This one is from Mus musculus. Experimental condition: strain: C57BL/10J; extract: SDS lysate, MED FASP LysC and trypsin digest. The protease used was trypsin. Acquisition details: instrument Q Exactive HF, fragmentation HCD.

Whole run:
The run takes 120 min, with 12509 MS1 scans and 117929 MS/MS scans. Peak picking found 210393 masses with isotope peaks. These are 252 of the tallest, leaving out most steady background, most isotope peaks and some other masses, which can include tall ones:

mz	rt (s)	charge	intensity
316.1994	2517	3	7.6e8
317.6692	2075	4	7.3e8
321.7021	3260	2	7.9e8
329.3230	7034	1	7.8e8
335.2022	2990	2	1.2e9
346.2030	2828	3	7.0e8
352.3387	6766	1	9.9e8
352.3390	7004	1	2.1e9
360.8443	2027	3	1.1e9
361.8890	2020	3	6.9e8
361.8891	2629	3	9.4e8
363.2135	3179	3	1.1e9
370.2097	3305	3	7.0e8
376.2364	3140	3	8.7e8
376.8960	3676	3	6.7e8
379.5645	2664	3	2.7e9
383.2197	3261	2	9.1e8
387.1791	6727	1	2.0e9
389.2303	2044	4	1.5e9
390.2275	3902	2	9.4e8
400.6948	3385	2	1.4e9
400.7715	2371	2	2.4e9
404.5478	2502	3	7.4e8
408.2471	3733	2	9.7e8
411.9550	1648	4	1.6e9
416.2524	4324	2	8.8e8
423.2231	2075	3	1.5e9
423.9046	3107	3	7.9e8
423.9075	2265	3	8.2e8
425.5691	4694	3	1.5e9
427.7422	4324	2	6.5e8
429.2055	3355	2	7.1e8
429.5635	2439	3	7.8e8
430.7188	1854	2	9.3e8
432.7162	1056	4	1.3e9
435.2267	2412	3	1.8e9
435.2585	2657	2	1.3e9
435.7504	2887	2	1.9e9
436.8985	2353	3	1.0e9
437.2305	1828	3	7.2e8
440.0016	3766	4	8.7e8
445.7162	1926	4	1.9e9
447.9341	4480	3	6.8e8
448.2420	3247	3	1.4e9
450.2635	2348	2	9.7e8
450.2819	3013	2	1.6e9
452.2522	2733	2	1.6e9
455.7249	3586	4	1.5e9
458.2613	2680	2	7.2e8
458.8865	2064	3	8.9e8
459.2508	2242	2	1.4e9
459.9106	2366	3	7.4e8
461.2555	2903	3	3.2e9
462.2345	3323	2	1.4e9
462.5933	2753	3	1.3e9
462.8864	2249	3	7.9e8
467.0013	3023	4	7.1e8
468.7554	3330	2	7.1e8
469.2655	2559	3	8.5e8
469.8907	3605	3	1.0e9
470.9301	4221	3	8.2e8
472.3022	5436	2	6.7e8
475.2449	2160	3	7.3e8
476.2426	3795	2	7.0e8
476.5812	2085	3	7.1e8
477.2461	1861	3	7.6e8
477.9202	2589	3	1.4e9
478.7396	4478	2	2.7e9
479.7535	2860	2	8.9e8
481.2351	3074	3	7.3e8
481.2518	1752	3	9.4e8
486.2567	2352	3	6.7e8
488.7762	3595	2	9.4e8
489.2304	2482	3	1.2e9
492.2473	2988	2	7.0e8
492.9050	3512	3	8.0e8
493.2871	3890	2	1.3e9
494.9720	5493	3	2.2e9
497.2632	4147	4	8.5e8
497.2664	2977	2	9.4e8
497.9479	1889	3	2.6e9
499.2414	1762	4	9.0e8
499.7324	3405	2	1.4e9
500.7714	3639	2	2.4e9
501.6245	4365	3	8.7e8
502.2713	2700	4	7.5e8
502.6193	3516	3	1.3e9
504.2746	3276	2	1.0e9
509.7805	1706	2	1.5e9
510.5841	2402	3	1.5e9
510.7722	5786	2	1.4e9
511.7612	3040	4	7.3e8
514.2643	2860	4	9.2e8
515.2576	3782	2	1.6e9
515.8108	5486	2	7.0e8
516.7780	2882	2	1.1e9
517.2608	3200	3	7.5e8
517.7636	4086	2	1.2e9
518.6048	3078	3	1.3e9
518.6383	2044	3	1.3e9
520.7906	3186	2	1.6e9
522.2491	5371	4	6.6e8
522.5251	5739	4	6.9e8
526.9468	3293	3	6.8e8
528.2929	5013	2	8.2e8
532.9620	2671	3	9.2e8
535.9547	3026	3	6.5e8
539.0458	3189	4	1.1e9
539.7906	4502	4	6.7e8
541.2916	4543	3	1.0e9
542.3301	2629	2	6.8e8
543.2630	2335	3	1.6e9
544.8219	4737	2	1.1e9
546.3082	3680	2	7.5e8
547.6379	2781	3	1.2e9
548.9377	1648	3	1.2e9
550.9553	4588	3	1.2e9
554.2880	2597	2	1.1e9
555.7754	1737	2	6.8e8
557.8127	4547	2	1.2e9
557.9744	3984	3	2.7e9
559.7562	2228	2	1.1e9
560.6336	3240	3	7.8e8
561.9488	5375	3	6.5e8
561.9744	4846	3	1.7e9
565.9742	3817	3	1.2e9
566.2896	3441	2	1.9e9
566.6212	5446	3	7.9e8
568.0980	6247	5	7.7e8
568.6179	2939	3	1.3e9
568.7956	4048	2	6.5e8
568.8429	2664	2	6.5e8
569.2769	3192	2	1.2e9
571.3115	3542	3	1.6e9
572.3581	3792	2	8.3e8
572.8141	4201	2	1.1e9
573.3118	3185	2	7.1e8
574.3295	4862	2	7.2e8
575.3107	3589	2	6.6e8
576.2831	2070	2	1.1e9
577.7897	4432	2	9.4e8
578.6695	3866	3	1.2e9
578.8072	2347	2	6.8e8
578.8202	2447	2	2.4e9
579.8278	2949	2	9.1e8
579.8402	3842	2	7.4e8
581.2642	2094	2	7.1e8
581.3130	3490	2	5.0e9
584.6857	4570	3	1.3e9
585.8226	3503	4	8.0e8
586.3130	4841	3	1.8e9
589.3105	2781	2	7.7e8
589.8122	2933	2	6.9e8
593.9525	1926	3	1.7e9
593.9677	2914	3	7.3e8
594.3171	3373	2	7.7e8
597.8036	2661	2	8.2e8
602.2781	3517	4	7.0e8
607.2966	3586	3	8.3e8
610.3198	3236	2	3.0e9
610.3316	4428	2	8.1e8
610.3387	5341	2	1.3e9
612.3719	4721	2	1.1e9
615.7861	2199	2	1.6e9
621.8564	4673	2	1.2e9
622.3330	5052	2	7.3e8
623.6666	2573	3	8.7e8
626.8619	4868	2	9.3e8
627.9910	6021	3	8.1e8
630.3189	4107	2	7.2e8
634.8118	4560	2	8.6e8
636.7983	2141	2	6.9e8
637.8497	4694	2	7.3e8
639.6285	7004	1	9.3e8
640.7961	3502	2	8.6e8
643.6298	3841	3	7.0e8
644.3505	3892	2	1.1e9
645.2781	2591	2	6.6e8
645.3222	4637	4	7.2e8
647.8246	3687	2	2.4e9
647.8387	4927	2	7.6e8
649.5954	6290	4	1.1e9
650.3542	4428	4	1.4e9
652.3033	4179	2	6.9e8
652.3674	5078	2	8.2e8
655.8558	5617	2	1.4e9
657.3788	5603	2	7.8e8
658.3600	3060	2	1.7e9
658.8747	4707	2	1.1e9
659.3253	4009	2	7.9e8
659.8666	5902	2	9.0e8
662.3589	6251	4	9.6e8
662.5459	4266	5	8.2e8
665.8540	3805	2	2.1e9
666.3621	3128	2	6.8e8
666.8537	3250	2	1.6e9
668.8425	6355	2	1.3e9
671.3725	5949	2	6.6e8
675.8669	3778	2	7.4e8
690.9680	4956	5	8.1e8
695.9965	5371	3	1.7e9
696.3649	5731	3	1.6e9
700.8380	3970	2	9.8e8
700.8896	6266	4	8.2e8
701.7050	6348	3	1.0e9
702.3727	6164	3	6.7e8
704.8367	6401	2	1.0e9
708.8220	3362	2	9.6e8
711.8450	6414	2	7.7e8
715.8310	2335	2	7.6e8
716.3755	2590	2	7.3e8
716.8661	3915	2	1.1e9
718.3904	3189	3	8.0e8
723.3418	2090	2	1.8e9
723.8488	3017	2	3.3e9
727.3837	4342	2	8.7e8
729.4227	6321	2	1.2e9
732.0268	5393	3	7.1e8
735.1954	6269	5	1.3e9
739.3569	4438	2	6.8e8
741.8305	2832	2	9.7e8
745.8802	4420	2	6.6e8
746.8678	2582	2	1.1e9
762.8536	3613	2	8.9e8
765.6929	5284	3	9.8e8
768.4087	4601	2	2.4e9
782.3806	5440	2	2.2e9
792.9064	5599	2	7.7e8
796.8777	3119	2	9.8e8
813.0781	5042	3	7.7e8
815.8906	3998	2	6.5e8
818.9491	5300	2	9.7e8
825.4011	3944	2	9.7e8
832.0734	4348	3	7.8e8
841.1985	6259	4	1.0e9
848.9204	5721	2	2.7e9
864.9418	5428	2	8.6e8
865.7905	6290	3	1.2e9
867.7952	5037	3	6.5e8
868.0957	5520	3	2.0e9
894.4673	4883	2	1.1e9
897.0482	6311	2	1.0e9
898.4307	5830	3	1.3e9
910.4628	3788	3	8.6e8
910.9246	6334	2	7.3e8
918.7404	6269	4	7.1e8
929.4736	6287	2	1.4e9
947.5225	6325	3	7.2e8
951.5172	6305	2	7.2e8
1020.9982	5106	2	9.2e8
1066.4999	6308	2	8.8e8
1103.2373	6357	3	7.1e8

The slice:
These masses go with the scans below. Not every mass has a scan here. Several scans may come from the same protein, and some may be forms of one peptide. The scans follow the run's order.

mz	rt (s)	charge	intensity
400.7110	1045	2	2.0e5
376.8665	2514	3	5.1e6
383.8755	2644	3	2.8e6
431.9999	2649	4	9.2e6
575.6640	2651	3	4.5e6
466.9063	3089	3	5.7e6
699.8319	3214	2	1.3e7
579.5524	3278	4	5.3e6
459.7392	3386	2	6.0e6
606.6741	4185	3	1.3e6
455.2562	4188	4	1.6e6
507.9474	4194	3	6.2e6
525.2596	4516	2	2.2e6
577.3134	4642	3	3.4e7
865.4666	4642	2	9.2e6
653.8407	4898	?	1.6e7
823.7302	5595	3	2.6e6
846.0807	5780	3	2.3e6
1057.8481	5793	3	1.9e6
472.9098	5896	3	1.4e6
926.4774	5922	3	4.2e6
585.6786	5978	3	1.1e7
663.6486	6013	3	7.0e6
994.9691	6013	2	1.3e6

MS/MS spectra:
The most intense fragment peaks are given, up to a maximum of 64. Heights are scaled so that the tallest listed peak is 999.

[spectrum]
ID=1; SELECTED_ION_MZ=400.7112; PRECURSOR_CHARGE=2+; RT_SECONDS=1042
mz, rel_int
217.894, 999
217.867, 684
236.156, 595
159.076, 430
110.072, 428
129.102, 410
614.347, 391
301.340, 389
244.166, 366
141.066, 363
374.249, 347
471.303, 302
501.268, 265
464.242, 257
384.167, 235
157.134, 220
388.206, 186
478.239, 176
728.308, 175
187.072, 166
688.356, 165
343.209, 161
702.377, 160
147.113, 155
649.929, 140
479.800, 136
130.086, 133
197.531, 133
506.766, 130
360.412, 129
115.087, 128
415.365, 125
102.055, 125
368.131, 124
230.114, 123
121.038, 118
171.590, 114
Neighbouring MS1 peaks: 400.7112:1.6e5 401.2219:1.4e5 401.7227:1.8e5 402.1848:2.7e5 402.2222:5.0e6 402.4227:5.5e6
Plausible peptides: {"GELEQPK": "95%"}
Protein: Vacuolar protein sorting-associated protein 53 homolog (Vps53, Q8CCB4)
Peaks accounted for:
102.06  E immonium
129.10  y1-H2O
130.09  y1-NH3
147.11  y1
159.08  a2
187.07  b2
244.17  y2
501.27  y4
614.35  y5

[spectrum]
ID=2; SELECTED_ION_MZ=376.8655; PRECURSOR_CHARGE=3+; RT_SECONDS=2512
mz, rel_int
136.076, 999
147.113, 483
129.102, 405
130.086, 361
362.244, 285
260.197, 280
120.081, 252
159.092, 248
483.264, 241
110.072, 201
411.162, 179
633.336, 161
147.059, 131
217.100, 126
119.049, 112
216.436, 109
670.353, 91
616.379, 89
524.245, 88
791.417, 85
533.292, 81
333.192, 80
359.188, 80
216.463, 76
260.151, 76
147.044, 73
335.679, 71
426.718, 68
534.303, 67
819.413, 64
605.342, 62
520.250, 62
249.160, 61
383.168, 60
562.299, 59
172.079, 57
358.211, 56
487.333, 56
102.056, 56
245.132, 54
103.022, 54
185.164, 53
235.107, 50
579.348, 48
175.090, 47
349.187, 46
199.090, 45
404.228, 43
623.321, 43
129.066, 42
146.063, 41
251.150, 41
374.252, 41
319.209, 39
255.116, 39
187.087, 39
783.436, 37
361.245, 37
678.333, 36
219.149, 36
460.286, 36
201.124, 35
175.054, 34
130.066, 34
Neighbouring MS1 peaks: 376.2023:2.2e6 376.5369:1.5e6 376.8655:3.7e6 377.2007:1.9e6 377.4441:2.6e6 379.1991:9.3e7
Plausible peptides: {"YLREYAWK": "99%"}
Protein: Vacuolar protein sorting-associated protein 53 homolog (Vps53, Q8CCB4)
Peaks accounted for:
102.06  E immonium
129.10  y1-H2O
130.09  y1-NH3
136.08  Y immonium
147.11  y1
159.09  W immonium
249.16  a2
333.19  y2
404.23  y3
426.72  y6++
483.26  y7++
520.25  int(REYA)
534.30  a4
562.30  b4

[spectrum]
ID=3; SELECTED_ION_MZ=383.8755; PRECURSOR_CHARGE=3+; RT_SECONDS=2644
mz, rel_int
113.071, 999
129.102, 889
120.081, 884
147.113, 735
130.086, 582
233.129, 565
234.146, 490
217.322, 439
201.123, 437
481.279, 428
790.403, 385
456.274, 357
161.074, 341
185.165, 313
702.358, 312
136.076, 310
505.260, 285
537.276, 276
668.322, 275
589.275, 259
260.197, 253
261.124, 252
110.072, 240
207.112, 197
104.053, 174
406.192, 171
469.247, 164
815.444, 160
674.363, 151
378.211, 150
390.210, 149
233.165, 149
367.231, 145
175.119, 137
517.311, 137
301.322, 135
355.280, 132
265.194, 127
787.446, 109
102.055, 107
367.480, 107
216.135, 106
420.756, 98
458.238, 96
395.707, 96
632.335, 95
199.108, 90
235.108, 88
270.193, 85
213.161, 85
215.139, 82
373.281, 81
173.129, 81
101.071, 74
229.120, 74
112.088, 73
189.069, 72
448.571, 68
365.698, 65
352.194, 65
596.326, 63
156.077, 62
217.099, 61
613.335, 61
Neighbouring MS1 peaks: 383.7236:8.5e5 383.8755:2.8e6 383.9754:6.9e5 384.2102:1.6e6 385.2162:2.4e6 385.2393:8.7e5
Plausible peptides: {"GMTRAEMILK": "90%"}
Protein: Vacuolar protein sorting-associated protein 53 homolog (Vps53, Q8CCB4)
Peaks accounted for:
102.06  E immonium
104.05  M immonium
112.09  R-NH3 immonium
129.10  y1-H2O
130.09  y1-NH3
147.11  y1
161.07  a2
189.07  b2
260.20  y2
373.28  y3
481.28  y8++

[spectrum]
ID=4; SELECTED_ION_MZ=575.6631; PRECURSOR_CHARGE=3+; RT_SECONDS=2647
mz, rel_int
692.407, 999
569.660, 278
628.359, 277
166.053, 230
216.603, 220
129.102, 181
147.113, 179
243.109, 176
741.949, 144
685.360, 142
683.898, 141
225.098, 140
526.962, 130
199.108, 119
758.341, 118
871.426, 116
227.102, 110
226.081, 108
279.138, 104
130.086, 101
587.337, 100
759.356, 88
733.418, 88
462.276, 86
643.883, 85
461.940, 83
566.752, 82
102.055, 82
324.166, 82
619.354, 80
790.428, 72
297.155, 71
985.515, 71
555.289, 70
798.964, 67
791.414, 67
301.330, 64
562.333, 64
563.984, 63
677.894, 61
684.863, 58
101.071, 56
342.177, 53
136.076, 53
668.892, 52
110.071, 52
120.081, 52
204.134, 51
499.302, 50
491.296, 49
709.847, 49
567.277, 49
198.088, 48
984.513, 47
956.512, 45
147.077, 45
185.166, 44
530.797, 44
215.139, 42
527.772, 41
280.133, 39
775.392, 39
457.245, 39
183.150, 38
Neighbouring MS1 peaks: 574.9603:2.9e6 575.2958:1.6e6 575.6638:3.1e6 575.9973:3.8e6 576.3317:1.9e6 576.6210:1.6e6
Plausible peptides: {"QNVPIIRDNLASTRK": "99%"}
Protein: Vacuolar protein sorting-associated protein 53 homolog (Vps53, Q8CCB4)
Peaks accounted for:
101.07  a1
129.10  y1-H2O
130.09  y1-NH3
147.11  y1
225.10  b2-H2O
226.08  b2-NH3
243.11  b2
324.17  b3-H2O
342.18  b3
461.94  y12+++
462.28  y12+++ M+1
491.30  y4
530.80  y9++
562.33  y5
569.66  parent-H2O+++
587.34  y10++
643.88  y11++
683.90  y12-NH3++
692.41  y12++
741.95  y13++
798.96  y14++

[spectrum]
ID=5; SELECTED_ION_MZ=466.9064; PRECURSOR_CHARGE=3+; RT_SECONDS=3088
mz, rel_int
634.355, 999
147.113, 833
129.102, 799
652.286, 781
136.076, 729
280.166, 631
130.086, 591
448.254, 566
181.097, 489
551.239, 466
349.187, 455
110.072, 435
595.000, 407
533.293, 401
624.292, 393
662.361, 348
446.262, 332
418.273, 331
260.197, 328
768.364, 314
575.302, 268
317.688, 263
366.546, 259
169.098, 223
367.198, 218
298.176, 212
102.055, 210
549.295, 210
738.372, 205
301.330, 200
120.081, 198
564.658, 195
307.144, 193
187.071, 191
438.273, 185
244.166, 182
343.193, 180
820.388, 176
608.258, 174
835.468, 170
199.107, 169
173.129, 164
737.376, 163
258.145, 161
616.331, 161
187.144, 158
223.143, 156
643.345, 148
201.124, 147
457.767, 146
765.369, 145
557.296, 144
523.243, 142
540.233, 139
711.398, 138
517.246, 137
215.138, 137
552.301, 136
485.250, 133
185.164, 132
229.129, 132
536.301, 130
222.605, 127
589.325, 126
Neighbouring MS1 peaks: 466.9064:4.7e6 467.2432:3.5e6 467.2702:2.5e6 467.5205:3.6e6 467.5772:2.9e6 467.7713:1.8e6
Plausible peptides: {"RFSGCTLTDGTLK": "99%"}
Protein: Vacuolar protein sorting-associated protein 53 homolog (Vps53, Q8CCB4)
Peaks accounted for:
120.08  F immonium
129.10  y1-H2O
130.09  y1-NH3
147.11  y1
201.12  y4-NH3++
258.15  y5-H2O++
260.20  y2
523.24  a5
533.29  y5
551.24  b5
616.33  y6-H2O
624.29  a6
652.29  b6
737.38  a7
765.37  b7

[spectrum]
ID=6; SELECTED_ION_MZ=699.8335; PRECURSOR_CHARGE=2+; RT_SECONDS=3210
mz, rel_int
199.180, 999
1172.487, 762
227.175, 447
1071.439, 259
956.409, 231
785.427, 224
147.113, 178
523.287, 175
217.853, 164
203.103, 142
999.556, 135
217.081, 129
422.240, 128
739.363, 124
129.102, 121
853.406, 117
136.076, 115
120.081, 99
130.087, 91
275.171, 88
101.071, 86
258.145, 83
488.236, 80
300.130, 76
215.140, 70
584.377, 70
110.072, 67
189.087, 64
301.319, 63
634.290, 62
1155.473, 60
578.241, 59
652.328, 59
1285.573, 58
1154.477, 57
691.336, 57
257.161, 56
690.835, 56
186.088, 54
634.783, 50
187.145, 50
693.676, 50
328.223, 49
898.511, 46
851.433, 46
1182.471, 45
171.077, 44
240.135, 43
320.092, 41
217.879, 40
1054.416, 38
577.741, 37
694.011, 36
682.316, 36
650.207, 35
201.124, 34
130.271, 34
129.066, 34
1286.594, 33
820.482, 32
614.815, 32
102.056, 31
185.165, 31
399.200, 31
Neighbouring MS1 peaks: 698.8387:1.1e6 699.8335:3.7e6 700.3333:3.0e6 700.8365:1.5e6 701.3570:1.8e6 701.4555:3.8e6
Plausible peptides: {"LLTDCNSETFQK": "99%"}
Protein: Vacuolar protein sorting-associated protein 53 homolog (Vps53, Q8CCB4)
Peaks accounted for:
101.07  Q immonium
102.06  E immonium
120.08  F immonium
129.10  y1-H2O
130.09  y1-NH3
147.11  y1
187.15  int(LT-CO)
189.09  int(TD-CO)
199.18  a2
215.14  int(LT)
217.08  int(TD)
227.18  b2
257.16  y2-H2O
258.15  y2-NH3
275.17  y2
320.09  int(TDC)
328.22  b3
422.24  y3
523.29  y4
577.74  y10-H2O++
634.29  y11-H2O++
652.33  y5
739.36  y6
853.41  y7
956.41  y8
1054.42  y9-NH3
1071.44  y9
1154.48  y10-H2O
1155.47  y10-H2O M+1
1172.49  y10
1285.57  y11

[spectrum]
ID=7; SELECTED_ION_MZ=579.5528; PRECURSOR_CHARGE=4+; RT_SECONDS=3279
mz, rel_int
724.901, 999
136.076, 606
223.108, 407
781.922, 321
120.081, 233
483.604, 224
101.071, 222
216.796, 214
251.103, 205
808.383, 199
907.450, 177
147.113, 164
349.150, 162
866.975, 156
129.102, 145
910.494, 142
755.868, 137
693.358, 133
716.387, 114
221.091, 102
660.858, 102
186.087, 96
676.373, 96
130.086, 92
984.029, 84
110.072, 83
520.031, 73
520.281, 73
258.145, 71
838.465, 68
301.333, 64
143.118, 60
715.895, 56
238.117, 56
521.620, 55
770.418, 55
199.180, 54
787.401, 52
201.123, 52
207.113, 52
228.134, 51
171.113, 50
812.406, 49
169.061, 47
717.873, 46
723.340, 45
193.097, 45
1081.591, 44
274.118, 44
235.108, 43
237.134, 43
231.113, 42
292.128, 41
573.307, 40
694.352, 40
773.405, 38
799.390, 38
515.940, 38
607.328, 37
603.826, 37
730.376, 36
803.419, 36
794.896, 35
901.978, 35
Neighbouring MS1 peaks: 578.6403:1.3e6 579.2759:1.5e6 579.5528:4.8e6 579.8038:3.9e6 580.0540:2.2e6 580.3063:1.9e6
Plausible peptides: {"YGQFSGLNPGGRPITPPRN[Deamidated]SAK": "90%"}
Protein: Serine/threonine-protein phosphatase PP1-alpha catalytic subunit (Ppp1ca, P62137)
Peaks accounted for:
101.07  Q immonium
120.08  F immonium
129.10  y1-H2O
130.09  y1-NH3
136.08  Y immonium
143.12  int(GL-CO)
147.11  y1
171.11  int(GL)
186.09  int(GQ)
193.10  a2
201.12  y2-NH3
207.11  int(FS-CO)
221.09  b2
228.13  int(LN)
235.11  int(FS)
258.15  int(SGL)
274.12  int(FSG-H2O)
292.13  int(FSG)
349.15  b3
483.60  y14+++
521.62  y15+++
607.33  y18+++
676.37  y13++
715.90  y14-H2O++
716.39  y14-NH3++
724.90  y14++
770.42  y7
781.92  y15++
838.47  y16++
866.98  y17++
901.98  y18-NH3++
910.49  y18++
984.03  y19++
1081.59  y10

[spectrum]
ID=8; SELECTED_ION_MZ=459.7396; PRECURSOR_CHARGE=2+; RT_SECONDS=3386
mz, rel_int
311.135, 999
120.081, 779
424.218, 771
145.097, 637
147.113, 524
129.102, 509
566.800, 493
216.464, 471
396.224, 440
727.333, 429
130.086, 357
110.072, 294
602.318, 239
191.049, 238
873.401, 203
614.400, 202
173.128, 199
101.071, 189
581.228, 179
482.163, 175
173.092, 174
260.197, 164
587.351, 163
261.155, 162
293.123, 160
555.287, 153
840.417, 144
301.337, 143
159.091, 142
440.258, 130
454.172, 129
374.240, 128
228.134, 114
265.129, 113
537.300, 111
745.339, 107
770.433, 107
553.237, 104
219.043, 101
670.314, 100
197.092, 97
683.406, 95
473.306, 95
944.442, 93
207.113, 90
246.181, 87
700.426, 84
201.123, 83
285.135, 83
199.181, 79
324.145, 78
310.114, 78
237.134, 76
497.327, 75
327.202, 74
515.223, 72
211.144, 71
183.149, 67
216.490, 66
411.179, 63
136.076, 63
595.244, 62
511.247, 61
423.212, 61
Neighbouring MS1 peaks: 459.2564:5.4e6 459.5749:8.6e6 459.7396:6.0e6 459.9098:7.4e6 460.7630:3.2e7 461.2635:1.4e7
Plausible peptides: {"DCLNVLNK": "99%"}
Protein: Prefoldin subunit 5 (Pfdn5, Q9WU28)
Peaks accounted for:
129.10  y1-H2O
130.09  y1-NH3
147.11  y1
191.05  a2
219.04  b2
261.16  y2
374.24  y3
473.31  y4
587.35  y5
683.41  y6-NH3

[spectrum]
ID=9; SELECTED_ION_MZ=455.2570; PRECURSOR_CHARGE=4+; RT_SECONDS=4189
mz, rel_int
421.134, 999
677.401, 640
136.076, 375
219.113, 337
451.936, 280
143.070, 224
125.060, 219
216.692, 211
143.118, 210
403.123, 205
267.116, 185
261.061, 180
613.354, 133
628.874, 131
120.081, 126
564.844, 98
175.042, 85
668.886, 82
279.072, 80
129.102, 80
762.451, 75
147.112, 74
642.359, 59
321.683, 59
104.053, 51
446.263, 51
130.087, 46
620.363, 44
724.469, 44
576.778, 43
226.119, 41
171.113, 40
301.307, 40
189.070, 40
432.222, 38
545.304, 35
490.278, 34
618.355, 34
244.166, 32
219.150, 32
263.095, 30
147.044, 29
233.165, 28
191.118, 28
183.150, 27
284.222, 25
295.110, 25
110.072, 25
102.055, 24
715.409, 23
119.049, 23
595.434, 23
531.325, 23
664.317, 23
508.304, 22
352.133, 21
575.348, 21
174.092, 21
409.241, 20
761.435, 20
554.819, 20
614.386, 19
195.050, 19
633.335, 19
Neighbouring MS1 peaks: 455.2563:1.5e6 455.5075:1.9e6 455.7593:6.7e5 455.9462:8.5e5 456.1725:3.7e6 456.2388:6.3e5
Plausible peptides: {"YMGIPQIRQLSERVK": "99%"}
Protein: Vacuolar protein sorting-associated protein 53 homolog (Vps53, Q8CCB4)
Peaks accounted for:
102.06  E immonium
104.05  M immonium
129.10  y1-H2O
130.09  y1-NH3
136.08  Y immonium
147.11  y1
267.12  a2
295.11  b2
352.13  b3
451.94  y11+++
508.30  y8++
531.33  y4
564.84  y9++
618.36  y5
620.36  y10-NH3++
628.87  y10++
668.89  y11-NH3++
677.40  y11++
762.45  y13++

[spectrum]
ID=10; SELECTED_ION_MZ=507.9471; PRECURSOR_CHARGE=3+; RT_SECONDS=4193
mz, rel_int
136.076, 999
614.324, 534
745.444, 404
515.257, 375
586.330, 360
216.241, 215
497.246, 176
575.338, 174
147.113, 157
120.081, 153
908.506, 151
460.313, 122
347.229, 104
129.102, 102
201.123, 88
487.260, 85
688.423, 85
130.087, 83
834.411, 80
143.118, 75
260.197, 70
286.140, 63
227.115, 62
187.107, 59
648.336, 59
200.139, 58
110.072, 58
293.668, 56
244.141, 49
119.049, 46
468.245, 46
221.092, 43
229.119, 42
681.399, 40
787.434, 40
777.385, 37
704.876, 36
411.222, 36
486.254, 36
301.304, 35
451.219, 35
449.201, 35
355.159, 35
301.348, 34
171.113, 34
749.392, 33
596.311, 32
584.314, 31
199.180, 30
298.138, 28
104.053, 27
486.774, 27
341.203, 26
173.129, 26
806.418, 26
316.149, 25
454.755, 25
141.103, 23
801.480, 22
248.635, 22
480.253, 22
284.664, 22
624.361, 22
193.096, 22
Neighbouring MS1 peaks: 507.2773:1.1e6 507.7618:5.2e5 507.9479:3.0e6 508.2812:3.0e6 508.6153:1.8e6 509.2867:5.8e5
Plausible peptides: {"LSRGSFEGLESLVK": "98%"}
Protein: TLR4 interactor with leucine rich repeats (Tril, Q9DBY4)
Peaks accounted for:
120.08  F immonium
129.10  y1-H2O
130.09  y1-NH3
147.11  y1
173.13  a2
201.12  b2
575.34  y5
688.42  y6
704.88  y13++
745.44  y7
749.39  a7
777.39  b7
806.42  a8
834.41  b8

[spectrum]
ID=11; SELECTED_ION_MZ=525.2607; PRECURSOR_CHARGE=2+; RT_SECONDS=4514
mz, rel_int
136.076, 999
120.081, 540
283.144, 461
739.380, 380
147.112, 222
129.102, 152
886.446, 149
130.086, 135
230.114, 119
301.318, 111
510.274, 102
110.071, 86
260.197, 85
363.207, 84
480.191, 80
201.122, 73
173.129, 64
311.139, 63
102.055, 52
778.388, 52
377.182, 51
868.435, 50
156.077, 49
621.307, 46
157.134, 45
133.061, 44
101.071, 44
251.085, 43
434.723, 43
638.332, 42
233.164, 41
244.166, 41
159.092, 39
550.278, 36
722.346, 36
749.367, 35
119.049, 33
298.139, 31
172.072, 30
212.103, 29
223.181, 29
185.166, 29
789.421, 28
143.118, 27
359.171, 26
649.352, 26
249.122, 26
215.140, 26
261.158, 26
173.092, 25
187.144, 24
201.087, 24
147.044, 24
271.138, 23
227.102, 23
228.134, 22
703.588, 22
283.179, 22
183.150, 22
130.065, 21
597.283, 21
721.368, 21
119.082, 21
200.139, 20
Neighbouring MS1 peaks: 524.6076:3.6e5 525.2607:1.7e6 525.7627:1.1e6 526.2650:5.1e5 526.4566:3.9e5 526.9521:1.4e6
Plausible peptides: {"YFTQFCIK": "99%"}
Protein: Vacuolar protein sorting-associated protein 53 homolog (Vps53, Q8CCB4)
Peaks accounted for:
101.07  Q immonium
120.08  F immonium
129.10  y1-H2O
130.09  y1-NH3
136.08  Y immonium
147.11  y1
212.10  int(TQ-H2O)
230.11  int(TQ)
249.12  int(FT)
251.09  int(FC)
260.20  y2
283.14  a2
311.14  b2
359.17  int(FTQ-H2O)
363.21  y3
377.18  int(FTQ)
434.72  y7-H2O++
480.19  int(TQFC)
510.27  y4
621.31  y5-NH3
638.33  y5
721.37  y6-H2O
722.35  y6-NH3
739.38  y6
868.44  y7-H2O
886.45  y7

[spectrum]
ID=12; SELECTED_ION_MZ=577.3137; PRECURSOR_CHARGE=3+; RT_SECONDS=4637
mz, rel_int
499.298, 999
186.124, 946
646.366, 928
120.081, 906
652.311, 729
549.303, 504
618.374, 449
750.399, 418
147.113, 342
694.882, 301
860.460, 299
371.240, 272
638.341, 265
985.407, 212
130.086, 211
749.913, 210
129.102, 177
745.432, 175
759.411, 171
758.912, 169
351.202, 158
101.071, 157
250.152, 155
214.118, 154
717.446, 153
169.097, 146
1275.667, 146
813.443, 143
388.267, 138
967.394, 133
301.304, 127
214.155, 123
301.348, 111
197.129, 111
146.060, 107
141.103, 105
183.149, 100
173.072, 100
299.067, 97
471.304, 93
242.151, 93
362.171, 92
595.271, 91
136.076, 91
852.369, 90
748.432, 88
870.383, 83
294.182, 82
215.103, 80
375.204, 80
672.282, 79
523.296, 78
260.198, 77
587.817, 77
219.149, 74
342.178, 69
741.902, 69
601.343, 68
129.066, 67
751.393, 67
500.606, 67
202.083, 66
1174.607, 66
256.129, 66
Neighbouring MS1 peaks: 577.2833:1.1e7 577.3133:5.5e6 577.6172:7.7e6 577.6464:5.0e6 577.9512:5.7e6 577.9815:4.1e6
Plausible peptides: {"NVQLTENEIRGLCLK": "99%"}
Protein: Serine/threonine-protein phosphatase PP1-alpha catalytic subunit (Ppp1ca, P62137)
Peaks accounted for:
101.07  Q immonium
129.10  y1-H2O
130.09  y1-NH3
147.11  y1
186.12  a2
214.12  b2
260.20  y2
342.18  b3
523.30  y9++
587.82  y10++
638.34  y11++
694.88  y12++
749.91  y13-H2O++
750.40  y13-NH3++
758.91  y13++
759.41  y13++ M+1
1275.67  y11

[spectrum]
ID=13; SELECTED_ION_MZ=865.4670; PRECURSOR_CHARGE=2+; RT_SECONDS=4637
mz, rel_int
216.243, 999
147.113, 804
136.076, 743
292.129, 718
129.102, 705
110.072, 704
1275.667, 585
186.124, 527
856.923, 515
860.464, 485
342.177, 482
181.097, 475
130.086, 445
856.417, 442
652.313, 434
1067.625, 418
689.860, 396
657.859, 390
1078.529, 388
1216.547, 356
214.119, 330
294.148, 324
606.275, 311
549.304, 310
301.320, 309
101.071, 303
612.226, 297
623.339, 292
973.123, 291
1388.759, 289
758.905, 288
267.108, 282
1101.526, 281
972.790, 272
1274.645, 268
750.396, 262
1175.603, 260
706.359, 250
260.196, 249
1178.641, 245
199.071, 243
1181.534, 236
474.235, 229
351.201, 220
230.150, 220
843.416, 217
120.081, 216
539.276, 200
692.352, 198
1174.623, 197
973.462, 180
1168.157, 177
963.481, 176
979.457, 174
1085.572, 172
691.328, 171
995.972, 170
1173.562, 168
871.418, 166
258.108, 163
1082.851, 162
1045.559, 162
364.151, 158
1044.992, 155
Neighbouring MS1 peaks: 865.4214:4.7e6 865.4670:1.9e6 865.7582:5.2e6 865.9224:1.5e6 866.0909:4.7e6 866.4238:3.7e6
The same neutral mass as scan 12, in a different charge state and at about the same time. Recurring here: scan 12's b2, b3, y1, y2, y11 and y13++.
Plausible peptides: {"NVQLTENEIRGLCLK": "90%"}
Protein: Serine/threonine-protein phosphatase PP1-alpha catalytic subunit (Ppp1ca, P62137)
Peaks accounted for:
101.07  Q immonium
129.10  y1-H2O
130.09  y1-NH3
147.11  y1
186.12  a2
214.12  b2
260.20  y2
342.18  b3
539.28  b5-NH3
750.40  y13-NH3++
758.91  y13++
1174.62  y10
1275.67  y11
1388.76  y12

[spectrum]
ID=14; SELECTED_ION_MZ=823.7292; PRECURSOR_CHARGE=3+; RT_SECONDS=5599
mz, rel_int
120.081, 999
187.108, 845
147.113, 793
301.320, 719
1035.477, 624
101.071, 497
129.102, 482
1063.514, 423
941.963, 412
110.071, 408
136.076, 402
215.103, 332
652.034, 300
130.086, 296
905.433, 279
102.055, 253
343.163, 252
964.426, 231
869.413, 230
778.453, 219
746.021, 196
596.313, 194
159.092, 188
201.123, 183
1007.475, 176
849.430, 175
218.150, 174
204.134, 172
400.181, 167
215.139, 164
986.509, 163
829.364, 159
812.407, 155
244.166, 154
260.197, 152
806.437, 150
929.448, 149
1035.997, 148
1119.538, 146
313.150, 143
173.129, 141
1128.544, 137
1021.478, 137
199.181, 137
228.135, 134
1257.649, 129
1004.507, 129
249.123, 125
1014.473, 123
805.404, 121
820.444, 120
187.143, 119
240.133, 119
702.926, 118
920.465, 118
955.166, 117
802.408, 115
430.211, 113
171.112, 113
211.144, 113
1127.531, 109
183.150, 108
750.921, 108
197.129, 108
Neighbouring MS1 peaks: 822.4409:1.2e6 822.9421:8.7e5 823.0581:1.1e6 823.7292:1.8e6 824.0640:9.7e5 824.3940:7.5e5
Plausible peptides: {"DVQGWGENDRGVSFTFGAEVVAK as its M+1 isotope": "85%", "something else": "15%"}
Protein: Serine/threonine-protein phosphatase PP1-alpha catalytic subunit (Ppp1ca, P62137)
Peaks accounted for:
101.07  Q immonium
102.06  E immonium
120.08  F immonium
129.10  y1-H2O
130.09  y1-NH3
147.11  y1
159.09  W immonium
187.11  a2
201.12  y2-NH3
215.10  b2
218.15  y2
343.16  b3
400.18  b4
820.44  y8
941.96  y18++
1063.51  y20++
1127.53  y21++

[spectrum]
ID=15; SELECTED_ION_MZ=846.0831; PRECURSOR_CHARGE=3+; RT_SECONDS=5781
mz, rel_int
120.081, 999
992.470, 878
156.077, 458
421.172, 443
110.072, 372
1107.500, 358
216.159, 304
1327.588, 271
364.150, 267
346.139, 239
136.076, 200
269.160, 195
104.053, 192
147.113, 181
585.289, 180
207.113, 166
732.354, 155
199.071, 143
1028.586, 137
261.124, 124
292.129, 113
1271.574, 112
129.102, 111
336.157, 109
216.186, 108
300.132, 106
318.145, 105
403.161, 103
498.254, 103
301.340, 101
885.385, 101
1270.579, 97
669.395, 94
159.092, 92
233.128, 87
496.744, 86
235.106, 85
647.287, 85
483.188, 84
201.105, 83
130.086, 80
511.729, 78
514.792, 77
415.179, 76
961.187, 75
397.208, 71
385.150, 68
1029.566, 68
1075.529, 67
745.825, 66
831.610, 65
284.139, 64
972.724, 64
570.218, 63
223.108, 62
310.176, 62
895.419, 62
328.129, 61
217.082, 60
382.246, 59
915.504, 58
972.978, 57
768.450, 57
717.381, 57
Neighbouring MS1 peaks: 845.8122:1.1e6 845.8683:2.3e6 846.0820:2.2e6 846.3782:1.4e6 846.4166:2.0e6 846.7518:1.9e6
Plausible peptides: {"MPWQNVEHVGDQSPYVTSVILH": "90%"}
Protein: Vacuolar protein sorting-associated protein 53 homolog (Vps53, Q8CCB4)
Peaks accounted for:
104.05  M immonium
110.07  H immonium
136.08  Y immonium
156.08  y1
159.09  W immonium
201.11  a2
269.16  y2
382.25  y3
415.18  b3
511.73  b8++
514.79  y9++
647.29  b11++
669.40  y6
745.83  b13-H2O++
885.39  b7
1028.59  y9

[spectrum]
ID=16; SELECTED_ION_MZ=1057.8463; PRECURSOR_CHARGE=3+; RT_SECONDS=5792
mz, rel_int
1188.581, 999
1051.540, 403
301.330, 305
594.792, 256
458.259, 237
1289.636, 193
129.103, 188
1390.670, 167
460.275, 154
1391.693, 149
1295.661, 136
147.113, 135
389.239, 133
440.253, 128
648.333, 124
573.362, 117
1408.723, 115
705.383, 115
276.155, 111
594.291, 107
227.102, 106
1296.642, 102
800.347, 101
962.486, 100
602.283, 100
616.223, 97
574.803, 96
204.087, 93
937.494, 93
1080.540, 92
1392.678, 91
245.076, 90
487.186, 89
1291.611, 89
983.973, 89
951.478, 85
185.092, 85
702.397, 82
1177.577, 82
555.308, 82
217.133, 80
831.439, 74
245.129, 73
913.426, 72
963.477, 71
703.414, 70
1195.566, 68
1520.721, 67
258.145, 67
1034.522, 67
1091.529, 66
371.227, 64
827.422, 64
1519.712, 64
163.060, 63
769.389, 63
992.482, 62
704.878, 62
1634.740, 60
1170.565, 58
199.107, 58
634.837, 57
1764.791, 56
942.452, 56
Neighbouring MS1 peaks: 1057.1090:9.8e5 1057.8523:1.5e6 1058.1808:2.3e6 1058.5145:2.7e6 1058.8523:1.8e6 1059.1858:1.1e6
Plausible peptides: {"KLESPPPSTNPFLEDETTPEMEELALEK": "99%"}
Protein: Vacuolar protein sorting-associated protein 53 homolog (Vps53, Q8CCB4)
Peaks accounted for:
129.10  y1-H2O
147.11  y1
185.09  int(SP)
199.11  int(TP)
217.13  int(PF-CO)
227.10  int(PE)
245.08  int(ED)
245.13  int(PF)
258.15  y2-H2O
276.16  y2
371.23  b3
389.24  y3
440.25  b4-H2O
458.26  b4
460.28  y4
487.19  int(PEME)
555.31  b5
573.36  y5
574.80  b11++
594.79  y10++
602.28  int(PFLED)
616.22  int(PEMEE)
648.33  b12++
702.40  y6
704.88  b13++
769.39  b14++
831.44  y7
937.49  b9
962.49  y8
983.97  b18-NH3++
992.48  b18++
1034.52  b10-NH3
1051.54  b10
1091.53  y9
1170.57  y10-H2O
1188.58  y10
1289.64  y11
1295.66  b12
1390.67  y12
1391.69  b13-NH3
1408.72  b13
1519.71  y13
1520.72  y13 M+1
1634.74  y14

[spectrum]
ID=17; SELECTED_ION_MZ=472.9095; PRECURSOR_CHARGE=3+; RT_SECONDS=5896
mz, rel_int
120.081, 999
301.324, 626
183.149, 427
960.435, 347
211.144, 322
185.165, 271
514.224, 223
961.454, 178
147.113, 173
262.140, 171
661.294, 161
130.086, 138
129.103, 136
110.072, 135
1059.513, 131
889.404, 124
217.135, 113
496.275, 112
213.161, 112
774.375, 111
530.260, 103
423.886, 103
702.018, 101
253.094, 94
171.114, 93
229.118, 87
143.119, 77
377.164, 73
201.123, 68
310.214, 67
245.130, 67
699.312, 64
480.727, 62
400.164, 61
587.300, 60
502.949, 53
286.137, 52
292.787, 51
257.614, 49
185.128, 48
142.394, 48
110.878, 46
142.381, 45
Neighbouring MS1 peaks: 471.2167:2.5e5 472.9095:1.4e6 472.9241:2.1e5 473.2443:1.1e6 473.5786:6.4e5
Plausible peptides: {"FPLVADLFHDDK": "99%"}
Protein: Unconventional myosin-Vb (Myo5b, P21271)
Peaks accounted for:
110.07  H immonium
120.08  F immonium
129.10  y1-H2O
130.09  y1-NH3
143.12  int(VA-CO)
147.11  y1
171.11  int(VA)
183.15  int(PL-CO)
185.17  int(LV-CO)
201.12  int(DL-CO)
211.14  int(PL)
213.16  int(LV)
217.14  a2
229.12  int(DL)
245.13  b2
253.09  int(HD)
257.61  y4++
262.14  y2
286.14  int(VAD)
310.21  int(PLV)
377.16  y3
400.16  int(FHD)
423.89  y11+++
480.73  y8++
496.28  int(PLVAD)
514.22  y4
530.26  y9++
661.29  y5
774.38  y6
889.40  y7
960.44  y8
1059.51  y9

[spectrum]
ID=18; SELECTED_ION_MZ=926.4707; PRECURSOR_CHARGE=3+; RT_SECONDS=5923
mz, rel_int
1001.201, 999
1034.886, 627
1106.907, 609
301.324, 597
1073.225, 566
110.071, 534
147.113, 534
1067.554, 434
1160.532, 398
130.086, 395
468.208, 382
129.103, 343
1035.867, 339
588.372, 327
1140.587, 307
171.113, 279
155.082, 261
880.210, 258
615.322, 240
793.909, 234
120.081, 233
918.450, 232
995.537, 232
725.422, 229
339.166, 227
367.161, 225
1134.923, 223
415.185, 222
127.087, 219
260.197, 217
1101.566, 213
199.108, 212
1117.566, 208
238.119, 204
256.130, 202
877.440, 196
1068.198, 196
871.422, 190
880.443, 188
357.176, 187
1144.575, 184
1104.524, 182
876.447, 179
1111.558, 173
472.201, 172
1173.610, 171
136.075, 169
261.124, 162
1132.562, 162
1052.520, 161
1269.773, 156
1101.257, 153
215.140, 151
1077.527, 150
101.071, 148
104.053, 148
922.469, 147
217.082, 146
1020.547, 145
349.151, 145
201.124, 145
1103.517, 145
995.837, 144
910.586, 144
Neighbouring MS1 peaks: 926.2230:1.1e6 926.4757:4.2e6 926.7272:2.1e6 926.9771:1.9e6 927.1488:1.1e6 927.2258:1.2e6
Plausible peptides: {"MPWQNVEHVGDQSPYVTSVILHIK": "60%", "something else": "40%"}
Protein: Vacuolar protein sorting-associated protein 53 homolog (Vps53, Q8CCB4), if the peptide is right
Peaks accounted for:
101.07  Q immonium
104.05  M immonium
110.07  H immonium
129.10  y1-H2O
130.09  y1-NH3
136.08  Y immonium
147.11  y1
260.20  y2
415.19  b3
910.59  y8
1103.52  b9-H2O
1104.52  b9-NH3
1160.53  b10-H2O
1173.61  y21-NH3++
1269.77  y11

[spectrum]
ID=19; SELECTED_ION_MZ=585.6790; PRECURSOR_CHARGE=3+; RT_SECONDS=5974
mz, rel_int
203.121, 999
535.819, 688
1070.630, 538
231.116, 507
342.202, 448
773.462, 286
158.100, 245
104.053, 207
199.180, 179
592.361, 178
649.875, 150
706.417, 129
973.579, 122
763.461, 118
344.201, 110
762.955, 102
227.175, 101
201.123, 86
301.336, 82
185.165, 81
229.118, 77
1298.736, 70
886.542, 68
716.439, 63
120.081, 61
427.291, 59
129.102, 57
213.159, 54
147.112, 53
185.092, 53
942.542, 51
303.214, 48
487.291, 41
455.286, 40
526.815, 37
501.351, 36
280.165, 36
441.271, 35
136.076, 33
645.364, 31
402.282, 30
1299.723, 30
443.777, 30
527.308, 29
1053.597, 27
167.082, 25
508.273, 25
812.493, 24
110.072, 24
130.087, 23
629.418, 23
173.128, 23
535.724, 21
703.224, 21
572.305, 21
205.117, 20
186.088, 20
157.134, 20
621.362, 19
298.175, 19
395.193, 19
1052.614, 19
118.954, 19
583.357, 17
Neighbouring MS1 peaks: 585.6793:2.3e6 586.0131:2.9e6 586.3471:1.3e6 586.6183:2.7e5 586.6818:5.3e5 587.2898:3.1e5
Plausible peptides: {"MVLLDLPSIGSQVVRK": "99%"}
Protein: Vacuolar protein sorting-associated protein 53 homolog (Vps53, Q8CCB4)
Peaks accounted for:
104.05  M immonium
129.10  y1-H2O
130.09  y1-NH3
147.11  y1
167.08  int(PS-H2O)
173.13  int(SI-CO)
185.09  int(PS)
185.17  int(VL-CO)
199.18  int(LL-CO)
201.12  int(SI)
203.12  a2
213.16  int(VL)
227.18  int(LL)
229.12  int(LD)
231.12  b2
280.17  int(LPS-H2O)
298.18  int(LPS)
303.21  y2
342.20  int(LLD)
344.20  b3
402.28  y3
441.27  int(VLLD)
443.78  y8++
455.29  int(LLDL)
487.29  y9++
501.35  y4
526.82  y10-H2O++
527.31  y10-NH3++
535.82  y10++
572.31  b5
583.36  y11-H2O++
592.36  y11++
649.88  y12++
706.42  y13++
716.44  y6
762.96  y14++
763.46  y14++ M+1
773.46  y7
812.49  y15++
886.54  y8
973.58  y9
1052.61  y10-H2O
1053.60  y10-NH3
1070.63  y10
1298.74  y12

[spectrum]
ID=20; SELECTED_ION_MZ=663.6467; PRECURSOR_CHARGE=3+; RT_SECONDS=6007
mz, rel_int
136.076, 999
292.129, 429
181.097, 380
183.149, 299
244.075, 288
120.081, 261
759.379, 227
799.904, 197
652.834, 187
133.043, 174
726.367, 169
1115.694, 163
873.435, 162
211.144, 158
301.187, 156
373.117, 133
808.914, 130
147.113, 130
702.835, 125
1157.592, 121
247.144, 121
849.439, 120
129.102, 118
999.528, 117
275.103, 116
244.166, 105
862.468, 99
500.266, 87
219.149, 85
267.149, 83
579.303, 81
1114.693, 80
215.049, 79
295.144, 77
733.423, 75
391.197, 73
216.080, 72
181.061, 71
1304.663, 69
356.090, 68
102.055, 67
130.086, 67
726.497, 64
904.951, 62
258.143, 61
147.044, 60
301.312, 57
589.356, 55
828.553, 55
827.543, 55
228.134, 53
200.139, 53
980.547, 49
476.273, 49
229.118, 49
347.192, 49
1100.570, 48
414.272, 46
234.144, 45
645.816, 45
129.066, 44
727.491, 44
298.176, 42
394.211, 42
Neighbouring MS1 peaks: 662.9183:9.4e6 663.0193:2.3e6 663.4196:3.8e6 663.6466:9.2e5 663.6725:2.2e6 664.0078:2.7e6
Plausible peptides: unassigned

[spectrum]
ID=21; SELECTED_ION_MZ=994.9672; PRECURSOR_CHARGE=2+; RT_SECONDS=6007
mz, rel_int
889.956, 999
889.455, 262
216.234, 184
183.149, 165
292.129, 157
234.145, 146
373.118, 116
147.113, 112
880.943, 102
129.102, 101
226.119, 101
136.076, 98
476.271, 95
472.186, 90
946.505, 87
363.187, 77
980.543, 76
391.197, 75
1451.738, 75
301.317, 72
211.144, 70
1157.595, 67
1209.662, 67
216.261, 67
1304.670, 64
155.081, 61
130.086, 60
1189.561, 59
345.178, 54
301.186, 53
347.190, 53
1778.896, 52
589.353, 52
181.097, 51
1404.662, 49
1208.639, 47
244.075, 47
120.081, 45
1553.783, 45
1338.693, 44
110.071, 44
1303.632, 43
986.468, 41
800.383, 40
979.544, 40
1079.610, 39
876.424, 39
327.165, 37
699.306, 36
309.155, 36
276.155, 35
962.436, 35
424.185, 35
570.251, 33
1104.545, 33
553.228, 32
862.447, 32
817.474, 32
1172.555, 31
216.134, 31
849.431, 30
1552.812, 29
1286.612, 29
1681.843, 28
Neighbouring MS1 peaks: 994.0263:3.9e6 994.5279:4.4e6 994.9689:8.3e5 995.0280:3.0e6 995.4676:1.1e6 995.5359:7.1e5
Plausible peptides: {"NMEPNINARTSWPNSEK as its M+1 isotope": "40%", "something else": "60%"}
Protein: Unconventional myosin-Vb (Myo5b, P21271), if the peptide is right
Peaks accounted for:
129.10  y1-H2O
130.09  y1-NH3
147.11  y1
276.16  y2
345.18  y3-H2O
363.19  y3
472.19  b4
699.31  b6
1104.55  y9

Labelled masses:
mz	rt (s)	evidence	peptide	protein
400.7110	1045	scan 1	GELEQPK	Vps53
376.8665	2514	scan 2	YLREYAWK	Vps53
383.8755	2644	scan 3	GMTRAEMILK	Vps53
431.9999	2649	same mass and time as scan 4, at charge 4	QNVPIIRDNLASTRK	Vps53
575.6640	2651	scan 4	QNVPIIRDNLASTRK	Vps53
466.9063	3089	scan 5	RFSGCTLTDGTLK	Vps53
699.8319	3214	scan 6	LLTDCNSETFQK	Vps53
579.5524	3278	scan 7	YGQFSGLNPGGRPITPPRN[Deamidated]SAK	Ppp1ca
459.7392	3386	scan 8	DCLNVLNK	Pfdn5
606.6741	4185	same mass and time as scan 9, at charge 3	YMGIPQIRQLSERVK	Vps53
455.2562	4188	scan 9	YMGIPQIRQLSERVK	Vps53
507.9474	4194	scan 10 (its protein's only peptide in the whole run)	LSRGSFEGLESLVK	Tril (rests on one peptide)
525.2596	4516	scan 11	YFTQFCIK	Vps53
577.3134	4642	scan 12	NVQLTENEIRGLCLK	Ppp1ca
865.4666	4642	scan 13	NVQLTENEIRGLCLK	Ppp1ca
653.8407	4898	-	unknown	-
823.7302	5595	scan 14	DVQGWGENDRGVSFTFGAEVVAK as its M+1 isotope	Ppp1ca
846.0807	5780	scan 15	MPWQNVEHVGDQSPYVTSVILH	Vps53
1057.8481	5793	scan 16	KLESPPPSTNPFLEDETTPEMEELALEK	Vps53
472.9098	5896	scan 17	FPLVADLFHDDK	Myo5b
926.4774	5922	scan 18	MPWQNVEHVGDQSPYVTSVILHIK (uncertain)	Vps53, if the peptide is right
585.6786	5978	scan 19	MVLLDLPSIGSQVVRK	Vps53
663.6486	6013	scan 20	unknown	-
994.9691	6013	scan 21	NMEPNINARTSWPNSEK as its M+1 isotope (only a guess)	Myo5b, if the peptide is right

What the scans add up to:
- Scans 1, 2, 3, 4, 5, 6, 9, 11, 15, 16 and 19: 11 peptides of Vacuolar protein sorting-associated protein 53 homolog (Vps53, Q8CCB4). These scans cover residues 191-205, 361-408, 504-511, 623-644, 647-669, 705-720, 732-741 and 760-771 of its 832 residues. Scan 18 may belong here too.
- Scans 7, 12, 13 and 14: 3 peptides of Serine/threonine-protein phosphatase PP1-alpha catalytic subunit (Ppp1ca, P62137). These scans cover residues 27-41, 212-234 and 306-327 of its 330 residues.